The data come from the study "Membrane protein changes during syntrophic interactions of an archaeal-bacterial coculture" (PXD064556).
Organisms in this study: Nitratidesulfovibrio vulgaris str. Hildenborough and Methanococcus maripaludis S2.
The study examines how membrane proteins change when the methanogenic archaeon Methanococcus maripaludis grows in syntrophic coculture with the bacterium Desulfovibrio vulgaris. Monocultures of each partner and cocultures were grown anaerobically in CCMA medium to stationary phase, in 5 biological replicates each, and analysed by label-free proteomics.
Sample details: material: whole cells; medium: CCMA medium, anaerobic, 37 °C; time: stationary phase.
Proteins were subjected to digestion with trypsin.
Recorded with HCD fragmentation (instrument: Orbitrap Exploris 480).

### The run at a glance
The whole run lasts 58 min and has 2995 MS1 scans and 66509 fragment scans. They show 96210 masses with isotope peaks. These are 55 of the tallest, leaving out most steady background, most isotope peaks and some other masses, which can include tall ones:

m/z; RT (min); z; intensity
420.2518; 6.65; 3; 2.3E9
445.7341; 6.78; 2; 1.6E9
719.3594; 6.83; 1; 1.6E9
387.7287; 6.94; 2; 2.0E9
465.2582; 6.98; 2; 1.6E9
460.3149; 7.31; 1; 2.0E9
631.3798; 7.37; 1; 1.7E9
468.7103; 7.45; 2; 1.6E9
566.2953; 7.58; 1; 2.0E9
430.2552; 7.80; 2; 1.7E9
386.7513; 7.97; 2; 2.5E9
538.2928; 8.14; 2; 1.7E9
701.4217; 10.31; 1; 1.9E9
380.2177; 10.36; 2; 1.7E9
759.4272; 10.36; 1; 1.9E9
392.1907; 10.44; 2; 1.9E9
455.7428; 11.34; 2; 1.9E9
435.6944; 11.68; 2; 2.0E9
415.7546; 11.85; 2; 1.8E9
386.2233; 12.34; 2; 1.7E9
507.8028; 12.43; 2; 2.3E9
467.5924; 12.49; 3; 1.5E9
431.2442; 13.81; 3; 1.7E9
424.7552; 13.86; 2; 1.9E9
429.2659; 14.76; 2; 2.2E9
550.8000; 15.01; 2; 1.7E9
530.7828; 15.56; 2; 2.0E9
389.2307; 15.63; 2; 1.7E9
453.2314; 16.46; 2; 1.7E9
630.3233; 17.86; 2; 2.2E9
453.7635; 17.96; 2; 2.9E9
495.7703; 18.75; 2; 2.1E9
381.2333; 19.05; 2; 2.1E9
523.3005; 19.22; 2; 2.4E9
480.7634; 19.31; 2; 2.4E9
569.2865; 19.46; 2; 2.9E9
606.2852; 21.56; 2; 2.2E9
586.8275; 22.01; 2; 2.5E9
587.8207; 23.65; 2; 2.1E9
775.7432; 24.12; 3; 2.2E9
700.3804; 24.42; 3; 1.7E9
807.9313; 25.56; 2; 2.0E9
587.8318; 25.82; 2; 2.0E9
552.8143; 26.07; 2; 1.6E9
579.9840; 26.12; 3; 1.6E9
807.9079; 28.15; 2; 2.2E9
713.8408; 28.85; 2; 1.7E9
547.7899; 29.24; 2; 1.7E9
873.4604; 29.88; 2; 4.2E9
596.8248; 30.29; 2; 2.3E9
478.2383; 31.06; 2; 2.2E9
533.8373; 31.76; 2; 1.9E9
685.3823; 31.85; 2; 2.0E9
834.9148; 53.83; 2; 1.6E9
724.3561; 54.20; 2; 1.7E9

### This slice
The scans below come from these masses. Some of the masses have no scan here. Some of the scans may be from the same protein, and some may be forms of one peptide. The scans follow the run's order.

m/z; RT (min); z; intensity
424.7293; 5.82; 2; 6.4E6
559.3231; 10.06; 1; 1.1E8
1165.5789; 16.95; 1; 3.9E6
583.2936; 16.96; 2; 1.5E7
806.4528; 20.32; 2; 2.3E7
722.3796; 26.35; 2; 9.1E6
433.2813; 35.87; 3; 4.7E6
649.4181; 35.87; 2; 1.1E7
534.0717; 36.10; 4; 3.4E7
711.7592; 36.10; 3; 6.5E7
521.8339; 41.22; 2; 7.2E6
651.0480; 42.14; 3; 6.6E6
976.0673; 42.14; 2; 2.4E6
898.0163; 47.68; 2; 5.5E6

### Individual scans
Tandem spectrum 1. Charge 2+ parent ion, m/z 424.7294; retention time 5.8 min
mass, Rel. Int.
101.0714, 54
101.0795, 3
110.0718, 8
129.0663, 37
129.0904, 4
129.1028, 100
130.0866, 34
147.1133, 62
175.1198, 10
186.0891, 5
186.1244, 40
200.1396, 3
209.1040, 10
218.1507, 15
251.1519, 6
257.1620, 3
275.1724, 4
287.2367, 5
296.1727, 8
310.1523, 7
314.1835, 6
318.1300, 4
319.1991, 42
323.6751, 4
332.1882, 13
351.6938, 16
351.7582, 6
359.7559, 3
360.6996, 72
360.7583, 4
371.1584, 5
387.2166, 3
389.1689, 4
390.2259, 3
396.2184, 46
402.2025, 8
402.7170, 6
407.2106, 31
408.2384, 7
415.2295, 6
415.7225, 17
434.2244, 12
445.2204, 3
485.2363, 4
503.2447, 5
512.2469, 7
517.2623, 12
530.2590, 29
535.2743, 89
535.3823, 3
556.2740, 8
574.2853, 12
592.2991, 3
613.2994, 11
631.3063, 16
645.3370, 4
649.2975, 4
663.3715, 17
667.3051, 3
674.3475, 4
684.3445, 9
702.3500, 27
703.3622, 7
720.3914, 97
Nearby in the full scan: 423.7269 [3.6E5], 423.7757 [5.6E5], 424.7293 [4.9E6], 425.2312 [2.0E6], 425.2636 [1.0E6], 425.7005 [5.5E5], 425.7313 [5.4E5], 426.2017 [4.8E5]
Fragment ions:
a2 101.0714
b2 129.0663
y1-H2O 129.1028
y1-NH3 130.0866
y1 147.1133
b3 186.0891
GK internal 186.1244
y2-H2O 200.1396
y4-NH3^2 209.1040
y2 218.1507
AGK internal 257.1620
b4-H2O 296.1727
b4 314.1835
TDT internal 318.1300
y3 319.1991
y6-NH3^2 323.6751
y6^2 332.1882
y7-H2O^2 351.6938
y7^2 360.6996
y8-H2O^2 387.2166
TDTA internal 389.1689
y8^2 396.2184
GKTD internal 402.2025
b5 415.2295
parent-H2O^2 415.7225
y4 434.2244
b6-H2O 512.2469
y5-H2O 517.2623
b6 530.2590
y5 535.2743
b7-H2O 613.2994
b7 631.3063
y6 663.3715
a8 674.3475
b8 702.3500
y7-NH3 703.3622
y7 720.3914
ID: GAGKTDTAK
Probability: 0.99
Protein: Flagellar protein FliL (DVU_0047, Q72G16, Nitratidesulfovibrio vulgaris)

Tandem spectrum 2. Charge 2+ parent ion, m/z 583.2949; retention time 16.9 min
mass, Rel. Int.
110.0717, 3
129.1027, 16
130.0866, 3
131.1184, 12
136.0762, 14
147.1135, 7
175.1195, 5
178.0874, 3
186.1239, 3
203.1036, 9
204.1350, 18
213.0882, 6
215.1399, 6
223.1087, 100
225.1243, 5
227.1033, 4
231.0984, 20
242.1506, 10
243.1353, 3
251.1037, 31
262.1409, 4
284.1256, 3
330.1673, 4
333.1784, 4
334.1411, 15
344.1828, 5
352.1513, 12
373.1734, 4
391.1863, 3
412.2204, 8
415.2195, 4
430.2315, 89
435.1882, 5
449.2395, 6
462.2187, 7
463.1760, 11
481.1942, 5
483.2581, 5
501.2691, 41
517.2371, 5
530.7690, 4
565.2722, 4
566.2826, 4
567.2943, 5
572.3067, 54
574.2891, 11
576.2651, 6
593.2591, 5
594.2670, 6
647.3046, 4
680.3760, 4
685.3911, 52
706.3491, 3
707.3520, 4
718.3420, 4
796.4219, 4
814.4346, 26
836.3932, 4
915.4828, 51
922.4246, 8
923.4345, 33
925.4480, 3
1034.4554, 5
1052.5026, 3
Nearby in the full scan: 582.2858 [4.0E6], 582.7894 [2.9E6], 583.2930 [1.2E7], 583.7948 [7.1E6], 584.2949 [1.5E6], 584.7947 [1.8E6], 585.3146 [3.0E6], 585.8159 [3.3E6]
Fragment ions:
y1-H2O 129.1027
y1-NH3 130.0866
Y immonium 136.0762
y1 147.1135
y2-H2O 186.1239
TE-CO internal 203.1036
y2 204.1350
TE-H2O internal 213.0882
EL-CO internal 215.1399
a2 223.1087
EL-H2O internal 225.1243
PE internal 227.1033
TE internal 231.0984
EL internal 243.1353
b2 251.1037
PEG internal 284.1256
y3 333.1784
b3-H2O 334.1411
TEL internal 344.1828
b3 352.1513
y4-H2O 412.2204
TELA internal 415.2195
y4 430.2315
y9-H2O^2 449.2395
b4 481.1942
y5-H2O 483.2581
y5 501.2691
y10-H2O^2 530.7690
y6 572.3067
parent-H2O^2 574.2891
b5-H2O 576.2651
b6-H2O 647.3046
y7 685.3911
b7-H2O 718.3420
y8-H2O 796.4219
y8 814.4346
y9 915.4828
ID: SYTELAAPEGK
Probability: 0.99
Protein: Flagellar protein FliL (DVU_0047, Q72G16, Nitratidesulfovibrio vulgaris)

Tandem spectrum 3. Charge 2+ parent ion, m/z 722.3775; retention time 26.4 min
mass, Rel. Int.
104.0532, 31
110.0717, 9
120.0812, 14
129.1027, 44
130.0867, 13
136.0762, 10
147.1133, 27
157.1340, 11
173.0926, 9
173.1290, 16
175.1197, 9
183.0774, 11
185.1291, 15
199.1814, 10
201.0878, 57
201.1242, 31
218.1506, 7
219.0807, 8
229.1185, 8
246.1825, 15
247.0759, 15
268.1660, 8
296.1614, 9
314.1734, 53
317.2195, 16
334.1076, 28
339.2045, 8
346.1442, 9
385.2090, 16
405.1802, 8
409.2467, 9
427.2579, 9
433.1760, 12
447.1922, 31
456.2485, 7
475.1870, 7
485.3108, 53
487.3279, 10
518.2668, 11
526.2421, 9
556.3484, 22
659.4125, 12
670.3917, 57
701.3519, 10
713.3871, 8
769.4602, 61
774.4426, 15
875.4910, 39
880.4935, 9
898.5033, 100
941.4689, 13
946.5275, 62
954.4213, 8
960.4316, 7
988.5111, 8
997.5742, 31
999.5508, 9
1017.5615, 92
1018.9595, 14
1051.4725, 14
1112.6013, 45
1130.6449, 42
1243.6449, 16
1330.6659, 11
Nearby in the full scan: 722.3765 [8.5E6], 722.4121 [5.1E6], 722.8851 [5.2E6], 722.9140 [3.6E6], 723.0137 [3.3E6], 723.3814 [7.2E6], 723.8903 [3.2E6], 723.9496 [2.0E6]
Fragment ions:
M immonium 104.0532
y1-H2O 129.1027
y1-NH3 130.0867
y1 147.1133
a2 173.1290
b2 201.1242
SM internal 219.0807
VE internal 229.1185
y2 246.1825
MD internal 247.0759
y3 317.2195
SMD internal 334.1076
PAAV internal 339.2045
MDV internal 346.1442
SMDV internal 433.1760
b4 447.1922
MDVE internal 475.1870
y5 485.3108
y6 556.3484
y7 670.3917
y8 769.4602
y9-H2O 880.4935
y9 898.5033
y10 997.5742
y11 1112.6013
y12 1243.6449
y13 1330.6659
ID: LSMDVEVNAPAAVK
Probability: 0.90
Protein: Flagellar protein FliL (DVU_0047, Q72G16, Nitratidesulfovibrio vulgaris)
Likely co-fragmented peptide: EAIIAATDTAGIVAK (2+), giving b2 201.0878, y2 218.1506, b3 314.1734, b4 427.2579, y5 487.3279, y7 659.4125, y8 774.4426, y9 875.4910, y10 946.5275, y11 1017.5615, y12 1130.6449

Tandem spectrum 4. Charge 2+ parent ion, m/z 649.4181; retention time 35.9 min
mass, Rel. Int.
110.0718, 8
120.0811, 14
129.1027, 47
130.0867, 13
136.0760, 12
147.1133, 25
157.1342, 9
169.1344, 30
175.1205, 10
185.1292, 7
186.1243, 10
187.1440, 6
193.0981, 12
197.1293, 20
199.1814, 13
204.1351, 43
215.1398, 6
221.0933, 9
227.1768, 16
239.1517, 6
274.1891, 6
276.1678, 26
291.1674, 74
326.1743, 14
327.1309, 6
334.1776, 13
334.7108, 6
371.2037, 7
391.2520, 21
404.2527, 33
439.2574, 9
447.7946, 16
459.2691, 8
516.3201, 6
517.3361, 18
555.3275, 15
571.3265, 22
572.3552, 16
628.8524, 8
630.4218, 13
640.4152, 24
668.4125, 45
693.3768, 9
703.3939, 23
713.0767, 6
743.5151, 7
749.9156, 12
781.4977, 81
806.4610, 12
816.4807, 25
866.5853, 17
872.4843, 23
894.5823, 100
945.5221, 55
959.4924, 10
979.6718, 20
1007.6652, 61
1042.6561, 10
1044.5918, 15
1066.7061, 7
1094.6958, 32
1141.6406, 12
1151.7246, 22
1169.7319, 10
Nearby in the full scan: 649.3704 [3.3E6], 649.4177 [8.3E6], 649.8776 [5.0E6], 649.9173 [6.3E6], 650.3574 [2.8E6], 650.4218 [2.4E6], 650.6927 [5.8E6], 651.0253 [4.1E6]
Fragment ions:
y1-H2O 129.1027
y1-NH3 130.0867
y1 147.1133
AI-CO internal 157.1342
AI internal 185.1292
y2-H2O 186.1243
II-CO internal 199.1814
y2 204.1351
II internal 227.1768
b2-NH3 239.1517
y3 291.1674
b6^2 334.7108
b3 371.2037
b7^2 391.2520
y4 404.2527
b8^2 447.7946
y5 517.3361
b5 555.3275
y6 630.4218
parent-H2O^2 640.4152
b6 668.4125
b7 781.4977
a8 866.5853
b8 894.5823
a9 979.6718
b9 1007.6652
y10 1042.6561
a10 1066.7061
b10 1094.6958
b11 1151.7246
ID: VRDAIILLLSGK
Probability: 0.99
Protein: Flagellar protein FliL (DVU_0047, Q72G16, Nitratidesulfovibrio vulgaris)
Likely co-fragmented peptide: GVPVELMLQVGR (2+), giving y1 175.1205, y4 459.2691, y5 572.3552, y6 703.3939, y7 816.4807, y8 945.5221, y9 1044.5918, y10 1141.6406

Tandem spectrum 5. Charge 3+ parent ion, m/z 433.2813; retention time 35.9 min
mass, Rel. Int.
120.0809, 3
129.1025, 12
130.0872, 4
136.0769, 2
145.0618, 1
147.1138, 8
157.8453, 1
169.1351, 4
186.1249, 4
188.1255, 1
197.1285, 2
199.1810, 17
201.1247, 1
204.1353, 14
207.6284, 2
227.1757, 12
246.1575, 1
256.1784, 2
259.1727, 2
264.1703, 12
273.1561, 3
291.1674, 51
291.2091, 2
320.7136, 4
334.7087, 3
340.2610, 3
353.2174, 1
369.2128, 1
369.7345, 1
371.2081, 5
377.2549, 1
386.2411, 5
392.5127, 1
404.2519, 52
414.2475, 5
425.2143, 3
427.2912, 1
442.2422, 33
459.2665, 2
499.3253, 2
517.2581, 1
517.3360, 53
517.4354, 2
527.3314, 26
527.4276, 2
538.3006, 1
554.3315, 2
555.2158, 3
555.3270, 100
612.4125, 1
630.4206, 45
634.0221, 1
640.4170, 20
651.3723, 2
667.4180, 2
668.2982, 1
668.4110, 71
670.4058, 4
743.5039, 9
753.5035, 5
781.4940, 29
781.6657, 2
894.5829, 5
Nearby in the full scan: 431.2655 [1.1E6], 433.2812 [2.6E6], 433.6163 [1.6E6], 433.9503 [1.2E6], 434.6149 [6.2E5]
Same neutral mass as scan 4, at another charge and at about the same time. Recurring here: scan 4's b7, b8, y1, y2, y3, y4, y5 and y6.
Fragment ions:
b2-NH3^2 120.0809
y1-H2O 129.1025
y1-NH3 130.0872
SG internal 145.0618
y1 147.1138
y2-H2O 186.1249
II-CO internal 199.1810
LS internal 201.1247
y2 204.1353
II internal 227.1757
b2 256.1784
y5^2 259.1727
y3-H2O 273.1561
y3 291.1674
b6^2 334.7087
IIL internal 340.2610
b3 371.2081
y4-H2O 386.2411
y4 404.2519
a4 414.2475
b4-NH3 425.2143
LLLS internal 427.2912
b4 442.2422
y5-H2O 499.3253
y5 517.3360
a5 527.3314
b5-NH3 538.3006
b5 555.3270
y6-H2O 612.4125
y6 630.4206
a6 640.4170
b6 668.4110
y7 743.5039
a7 753.5035
b7 781.4940
b8 894.5829
ID: VRDAIILLLSGK
Probability: 0.99
Protein: Flagellar protein FliL (DVU_0047, Q72G16, Nitratidesulfovibrio vulgaris)

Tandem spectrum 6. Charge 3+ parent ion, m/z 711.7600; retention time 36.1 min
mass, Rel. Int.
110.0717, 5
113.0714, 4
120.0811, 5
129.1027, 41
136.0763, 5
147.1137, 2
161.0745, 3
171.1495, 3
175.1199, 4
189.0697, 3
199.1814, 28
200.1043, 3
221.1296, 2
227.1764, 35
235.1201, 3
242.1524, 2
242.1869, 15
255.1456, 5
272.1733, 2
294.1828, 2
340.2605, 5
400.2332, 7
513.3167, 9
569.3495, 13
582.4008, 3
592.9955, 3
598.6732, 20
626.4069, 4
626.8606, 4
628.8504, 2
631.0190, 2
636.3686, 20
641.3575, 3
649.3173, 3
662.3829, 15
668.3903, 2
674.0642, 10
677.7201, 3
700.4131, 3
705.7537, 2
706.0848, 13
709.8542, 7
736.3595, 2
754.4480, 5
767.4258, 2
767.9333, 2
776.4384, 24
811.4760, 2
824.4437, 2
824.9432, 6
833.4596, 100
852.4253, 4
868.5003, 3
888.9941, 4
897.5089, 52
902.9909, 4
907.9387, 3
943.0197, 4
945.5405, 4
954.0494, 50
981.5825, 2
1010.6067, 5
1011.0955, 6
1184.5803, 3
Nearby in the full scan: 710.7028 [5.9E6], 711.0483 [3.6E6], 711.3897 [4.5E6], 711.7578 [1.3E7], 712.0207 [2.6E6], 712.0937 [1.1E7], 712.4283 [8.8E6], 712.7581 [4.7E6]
Fragment ions:
y1 175.1199
a2 199.1814
b2 227.1764
QI internal 242.1524
LK internal 242.1869
y2-NH3 255.1456
y2 272.1733
b3 340.2605
y4 400.2332
y5 513.3167
y10^2 569.3495
b5 582.4008
y16^3 598.6732
y6 626.4069
y11^2 626.8606
y17^3 636.3686
y12^2 662.3829
y18^3 674.0642
parent-H2O^3 705.7537
parent-NH3^3 706.0848
y14-H2O^2 767.4258
y14-H2O^2 iso1 767.9333
y14^2 776.4384
y15-NH3^2 824.9432
y15^2 833.4596
y8 868.5003
y16-NH3^2 888.9941
y16^2 897.5089
y17-NH3^2 945.5405
y17^2 954.0494
y9 981.5825
ID: LLLKNEVADRLNQILGAPR
Probability: 0.99
Protein: Flagellar protein FliL (DVU_0047, Q72G16, Nitratidesulfovibrio vulgaris)

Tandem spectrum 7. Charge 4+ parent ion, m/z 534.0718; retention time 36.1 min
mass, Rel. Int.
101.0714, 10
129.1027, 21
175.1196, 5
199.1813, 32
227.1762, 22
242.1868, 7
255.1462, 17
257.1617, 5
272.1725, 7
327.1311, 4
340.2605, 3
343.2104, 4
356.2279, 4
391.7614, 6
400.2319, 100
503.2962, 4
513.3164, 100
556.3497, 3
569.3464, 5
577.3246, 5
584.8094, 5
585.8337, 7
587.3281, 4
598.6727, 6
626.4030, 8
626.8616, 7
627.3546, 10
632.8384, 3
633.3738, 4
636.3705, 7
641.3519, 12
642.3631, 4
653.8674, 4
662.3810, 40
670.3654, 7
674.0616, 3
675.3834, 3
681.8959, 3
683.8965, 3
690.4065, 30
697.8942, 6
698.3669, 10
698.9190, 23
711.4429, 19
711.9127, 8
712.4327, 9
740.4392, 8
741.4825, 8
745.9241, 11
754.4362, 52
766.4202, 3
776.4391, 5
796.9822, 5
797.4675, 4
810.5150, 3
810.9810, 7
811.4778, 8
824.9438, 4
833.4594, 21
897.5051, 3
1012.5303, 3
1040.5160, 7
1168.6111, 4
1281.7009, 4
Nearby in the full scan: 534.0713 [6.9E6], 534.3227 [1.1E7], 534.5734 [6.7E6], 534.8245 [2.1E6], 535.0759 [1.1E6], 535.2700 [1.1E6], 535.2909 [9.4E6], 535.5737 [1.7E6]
Same neutral mass as scan 6, in a different charge state and at about the same time. Recurring here: scan 6's y11^2, y12^2, y14^2, y15^2, y16^2, y16^3, y17^3 and y18^3.
Fragment ions:
Q immonium 101.0714
y1 175.1196
a2 199.1813
b2 227.1762
LK internal 242.1868
y2-NH3 255.1462
y5^2 257.1617
y2 272.1725
b3 340.2605
y3 343.2104
b6^2 356.2279
y4 400.2319
b13^3 503.2962
y5 513.3164
y10^2 569.3464
y16^3 598.6727
y6 626.4030
y11^2 626.8616
y17^3 636.3705
y12-NH3^2 653.8674
y12^2 662.3810
y18^3 674.0616
b12-NH3^2 681.8959
b12^2 690.4065
b6 711.4429
y13^2 711.9127
b13-NH3^2 745.9241
b13^2 754.4362
y14^2 776.4391
b7 810.5150
b14^2 810.9810
b14^2 iso1 811.4778
y15-NH3^2 824.9438
y15^2 833.4594
y16^2 897.5051
ID: LLLKNEVADRLNQILGAPR
Probability: 0.99
Protein: Flagellar protein FliL (DVU_0047, Q72G16, Nitratidesulfovibrio vulgaris)

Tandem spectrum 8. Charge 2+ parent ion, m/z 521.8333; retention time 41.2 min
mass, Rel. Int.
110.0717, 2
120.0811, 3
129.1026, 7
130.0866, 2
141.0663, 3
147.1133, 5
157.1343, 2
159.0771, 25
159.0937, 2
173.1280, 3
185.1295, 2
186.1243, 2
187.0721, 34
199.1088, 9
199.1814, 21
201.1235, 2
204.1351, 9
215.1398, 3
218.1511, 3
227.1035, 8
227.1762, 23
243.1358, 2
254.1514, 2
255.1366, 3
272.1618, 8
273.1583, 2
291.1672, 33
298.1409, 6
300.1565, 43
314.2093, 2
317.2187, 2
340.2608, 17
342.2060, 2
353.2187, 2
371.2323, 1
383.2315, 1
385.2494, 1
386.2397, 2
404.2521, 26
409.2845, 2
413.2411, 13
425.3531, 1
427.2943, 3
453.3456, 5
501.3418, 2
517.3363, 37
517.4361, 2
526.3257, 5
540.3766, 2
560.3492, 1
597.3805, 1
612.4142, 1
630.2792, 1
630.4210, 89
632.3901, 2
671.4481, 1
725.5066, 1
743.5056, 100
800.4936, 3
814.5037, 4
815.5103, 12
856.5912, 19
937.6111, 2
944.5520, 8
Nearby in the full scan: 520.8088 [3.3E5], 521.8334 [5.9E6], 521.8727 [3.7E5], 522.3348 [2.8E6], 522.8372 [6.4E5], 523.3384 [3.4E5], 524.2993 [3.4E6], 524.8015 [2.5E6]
Relative to scan 4, the neutral mass is about 255.17 Da lighter. Shared peaks include that scan's y1, y2, y3, y4, y5 and y6. Shifted by that mass: that scan's b5 to 300.1565 (b3 here), b6 to 413.2411 (b4 here), b7 to 526.3257 (b5 here).
Fragment ions:
y1-H2O 129.1026
y1-NH3 130.0866
y1 147.1133
AI-CO internal 157.1343
a2 159.0771
LS-CO internal 173.1280
AI internal 185.1295
y2-H2O 186.1243
b2 187.0721
II-CO internal 199.1814
LS internal 201.1235
y2 204.1351
II internal 227.1762
a3 272.1618
y3-H2O 273.1583
y3 291.1672
b3 300.1565
LLS internal 314.2093
IIL internal 340.2608
LLSG internal 371.2323
y4-H2O 386.2397
y4 404.2521
b4 413.2411
LLLS internal 427.2943
IILL internal 453.3456
y5 517.3363
b5 526.3257
y6-H2O 612.4142
y6 630.4210
y7 743.5056
y8 856.5912
ID: DAIILLLSGK
Probability: 0.99
Protein: Flagellar protein FliL (DVU_0047, Q72G16, Nitratidesulfovibrio vulgaris)

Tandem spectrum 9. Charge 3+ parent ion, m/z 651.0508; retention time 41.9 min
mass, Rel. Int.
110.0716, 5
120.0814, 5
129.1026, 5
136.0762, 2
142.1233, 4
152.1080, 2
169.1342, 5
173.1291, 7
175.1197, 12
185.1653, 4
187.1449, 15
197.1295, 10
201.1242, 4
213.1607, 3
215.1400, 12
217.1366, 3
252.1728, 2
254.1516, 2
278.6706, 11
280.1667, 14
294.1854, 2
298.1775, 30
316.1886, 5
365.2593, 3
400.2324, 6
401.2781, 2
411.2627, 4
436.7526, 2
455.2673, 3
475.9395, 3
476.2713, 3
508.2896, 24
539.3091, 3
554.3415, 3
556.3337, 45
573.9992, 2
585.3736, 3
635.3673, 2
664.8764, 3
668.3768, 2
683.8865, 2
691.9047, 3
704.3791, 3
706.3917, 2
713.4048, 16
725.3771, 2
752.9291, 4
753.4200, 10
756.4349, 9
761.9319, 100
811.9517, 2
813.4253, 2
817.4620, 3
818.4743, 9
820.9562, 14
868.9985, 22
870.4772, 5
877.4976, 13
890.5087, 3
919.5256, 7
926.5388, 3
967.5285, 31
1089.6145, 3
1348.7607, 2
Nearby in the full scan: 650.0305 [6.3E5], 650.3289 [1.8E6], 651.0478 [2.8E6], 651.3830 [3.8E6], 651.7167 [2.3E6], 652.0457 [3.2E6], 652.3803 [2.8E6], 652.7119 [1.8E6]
Fragment ions:
F immonium 120.0814
y1 175.1197
LV-CO internal 185.1653
a2 187.1449
b2-H2O 197.1295
LV internal 213.1607
b2 215.1400
y5^2 278.6706
b3-H2O 298.1775
b3 316.1886
b4-H2O 411.2627
LPPF internal 455.2673
y5-NH3 539.3091
y5 556.3337
y12^2 664.8764
PPFLVN internal 668.3768
y13^2 713.4048
y7-NH3 725.3771
y14-H2O^2 752.9291
y14-NH3^2 753.4200
y14^2 761.9319
y15^2 818.4743
y16^2 868.9985
y17^2 919.5256
ID: LTTLPPFLVNLADPAGRR
Probability: 0.90
Protein: Flagellar protein FliL (DVU_0047, Q72G16, Nitratidesulfovibrio vulgaris)

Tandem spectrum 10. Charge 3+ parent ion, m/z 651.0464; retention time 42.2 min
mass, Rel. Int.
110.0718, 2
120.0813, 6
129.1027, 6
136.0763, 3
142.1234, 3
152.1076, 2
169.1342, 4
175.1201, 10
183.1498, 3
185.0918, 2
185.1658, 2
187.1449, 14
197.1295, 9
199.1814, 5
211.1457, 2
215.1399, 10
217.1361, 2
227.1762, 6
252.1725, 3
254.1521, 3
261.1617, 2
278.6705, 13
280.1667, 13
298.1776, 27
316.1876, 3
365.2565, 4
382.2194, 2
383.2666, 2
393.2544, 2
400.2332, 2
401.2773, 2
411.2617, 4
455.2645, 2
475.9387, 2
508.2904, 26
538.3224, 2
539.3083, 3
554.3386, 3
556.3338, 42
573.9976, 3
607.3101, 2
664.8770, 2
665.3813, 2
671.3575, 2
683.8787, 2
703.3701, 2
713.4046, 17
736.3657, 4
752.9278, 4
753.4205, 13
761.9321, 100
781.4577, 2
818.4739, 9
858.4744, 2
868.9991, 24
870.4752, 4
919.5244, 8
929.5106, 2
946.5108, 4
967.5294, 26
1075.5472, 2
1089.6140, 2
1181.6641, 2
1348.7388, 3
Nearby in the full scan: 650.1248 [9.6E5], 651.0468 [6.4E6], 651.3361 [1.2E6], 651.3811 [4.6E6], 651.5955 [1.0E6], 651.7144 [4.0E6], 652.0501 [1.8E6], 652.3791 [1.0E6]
Same precursor as scan 9 and at about the same time. Recurring here: that scan's y5, y5^2, y12^2, y13^2, y14^2, y15^2, y16^2 and y17^2.
Fragment ions:
F immonium 120.0813
y1 175.1201
LP-CO internal 183.1498
a2 187.1449
b2-H2O 197.1295
LP internal 211.1457
b2 215.1399
FL internal 261.1617
y5^2 278.6705
b3-H2O 298.1776
b3 316.1876
PAGR internal 382.2194
b4-H2O 411.2617
LPPF internal 455.2645
y5-NH3 539.3083
PPFLV internal 554.3386
y5 556.3338
y12^2 664.8770
y12^2 iso1 665.3813
y6 671.3575
y13^2 713.4046
y14-H2O^2 752.9278
y14-NH3^2 753.4205
y14^2 761.9321
y15^2 818.4739
y16^2 868.9991
y17^2 919.5244
ID: LTTLPPFLVNLADPAGRR
Probability: 0.99
Protein: Flagellar protein FliL (DVU_0047, Q72G16, Nitratidesulfovibrio vulgaris)

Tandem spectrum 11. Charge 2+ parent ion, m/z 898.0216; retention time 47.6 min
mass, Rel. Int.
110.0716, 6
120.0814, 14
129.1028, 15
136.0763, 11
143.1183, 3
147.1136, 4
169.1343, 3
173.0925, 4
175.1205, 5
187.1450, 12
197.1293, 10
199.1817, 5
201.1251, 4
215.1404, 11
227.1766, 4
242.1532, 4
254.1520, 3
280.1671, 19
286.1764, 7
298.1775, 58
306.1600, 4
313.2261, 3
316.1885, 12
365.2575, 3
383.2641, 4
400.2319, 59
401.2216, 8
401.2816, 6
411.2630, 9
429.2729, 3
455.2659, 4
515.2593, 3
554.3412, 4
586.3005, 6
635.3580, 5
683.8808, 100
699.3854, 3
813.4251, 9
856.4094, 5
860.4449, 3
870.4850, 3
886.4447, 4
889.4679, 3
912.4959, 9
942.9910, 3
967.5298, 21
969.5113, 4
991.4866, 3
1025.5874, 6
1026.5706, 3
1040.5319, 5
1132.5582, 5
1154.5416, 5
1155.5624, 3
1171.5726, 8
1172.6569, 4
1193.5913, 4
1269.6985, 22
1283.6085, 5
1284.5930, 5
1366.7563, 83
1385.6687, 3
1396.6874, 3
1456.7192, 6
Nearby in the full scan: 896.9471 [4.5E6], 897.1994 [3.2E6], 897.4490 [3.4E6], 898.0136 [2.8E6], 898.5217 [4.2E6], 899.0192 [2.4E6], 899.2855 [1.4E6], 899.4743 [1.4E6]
Compared with scan 10, the neutral mass is about 156.09 Da lighter. Shared peaks include that scan's b2, b3 and y1. Moved by the same mass, divided by the ion's charge: that scan's y6 to 515.2593 (y5 here), y13^2 to 635.3580 (y12^2 here), y14^2 to 683.8808 (y13^2 here).
Fragment ions:
F immonium 120.0814
y1 175.1205
a2 187.1450
b2-H2O 197.1293
b2 215.1404
b3-H2O 298.1775
b3 316.1885
y4 400.2319
a4 401.2816
b4-H2O 411.2630
b4 429.2729
LPPF internal 455.2659
y5 515.2593
PPFLV internal 554.3412
y6 586.3005
y12^2 635.3580
y13^2 683.8808
y7 699.3854
y8 813.4251
y9 912.4959
y10 1025.5874
y11 1172.6569
y12 1269.6985
y13 1366.7563
ID: LTTLPPFLVNLADPAGR
Probability: 0.90
Protein: Flagellar protein FliL (DVU_0047, Q72G16, Nitratidesulfovibrio vulgaris)

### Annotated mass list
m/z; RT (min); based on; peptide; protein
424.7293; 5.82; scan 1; GAGKTDTAK; Flagellar protein FliL (Q72G16)
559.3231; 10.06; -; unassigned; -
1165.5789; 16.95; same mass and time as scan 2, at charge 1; SYTELAAPEGK; Flagellar protein FliL (Q72G16)
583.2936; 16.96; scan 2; SYTELAAPEGK; Flagellar protein FliL (Q72G16)
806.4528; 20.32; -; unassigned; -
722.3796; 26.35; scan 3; LSMDVEVNAPAAVK; Flagellar protein FliL (Q72G16)
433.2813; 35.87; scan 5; VRDAIILLLSGK; Flagellar protein FliL (Q72G16)
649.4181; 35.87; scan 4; VRDAIILLLSGK; Flagellar protein FliL (Q72G16)
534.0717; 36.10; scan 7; LLLKNEVADRLNQILGAPR; Flagellar protein FliL (Q72G16)
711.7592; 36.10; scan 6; LLLKNEVADRLNQILGAPR; Flagellar protein FliL (Q72G16)
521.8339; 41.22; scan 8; DAIILLLSGK; Flagellar protein FliL (Q72G16)
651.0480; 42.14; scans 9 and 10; LTTLPPFLVNLADPAGRR; Flagellar protein FliL (Q72G16)
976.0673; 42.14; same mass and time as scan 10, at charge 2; LTTLPPFLVNLADPAGRR; Flagellar protein FliL (Q72G16)
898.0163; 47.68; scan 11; LTTLPPFLVNLADPAGR; Flagellar protein FliL (Q72G16)

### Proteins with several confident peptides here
- Scans 1, 2, 3, 4, 5, 6, 7, 8, 9, 10 and 11: 8 peptides of Flagellar protein FliL (DVU_0047, Q72G16, Nitratidesulfovibrio vulgaris). These scans cover residues 62-70, 75-92, 96-109 and 118-159 of its 171 residues.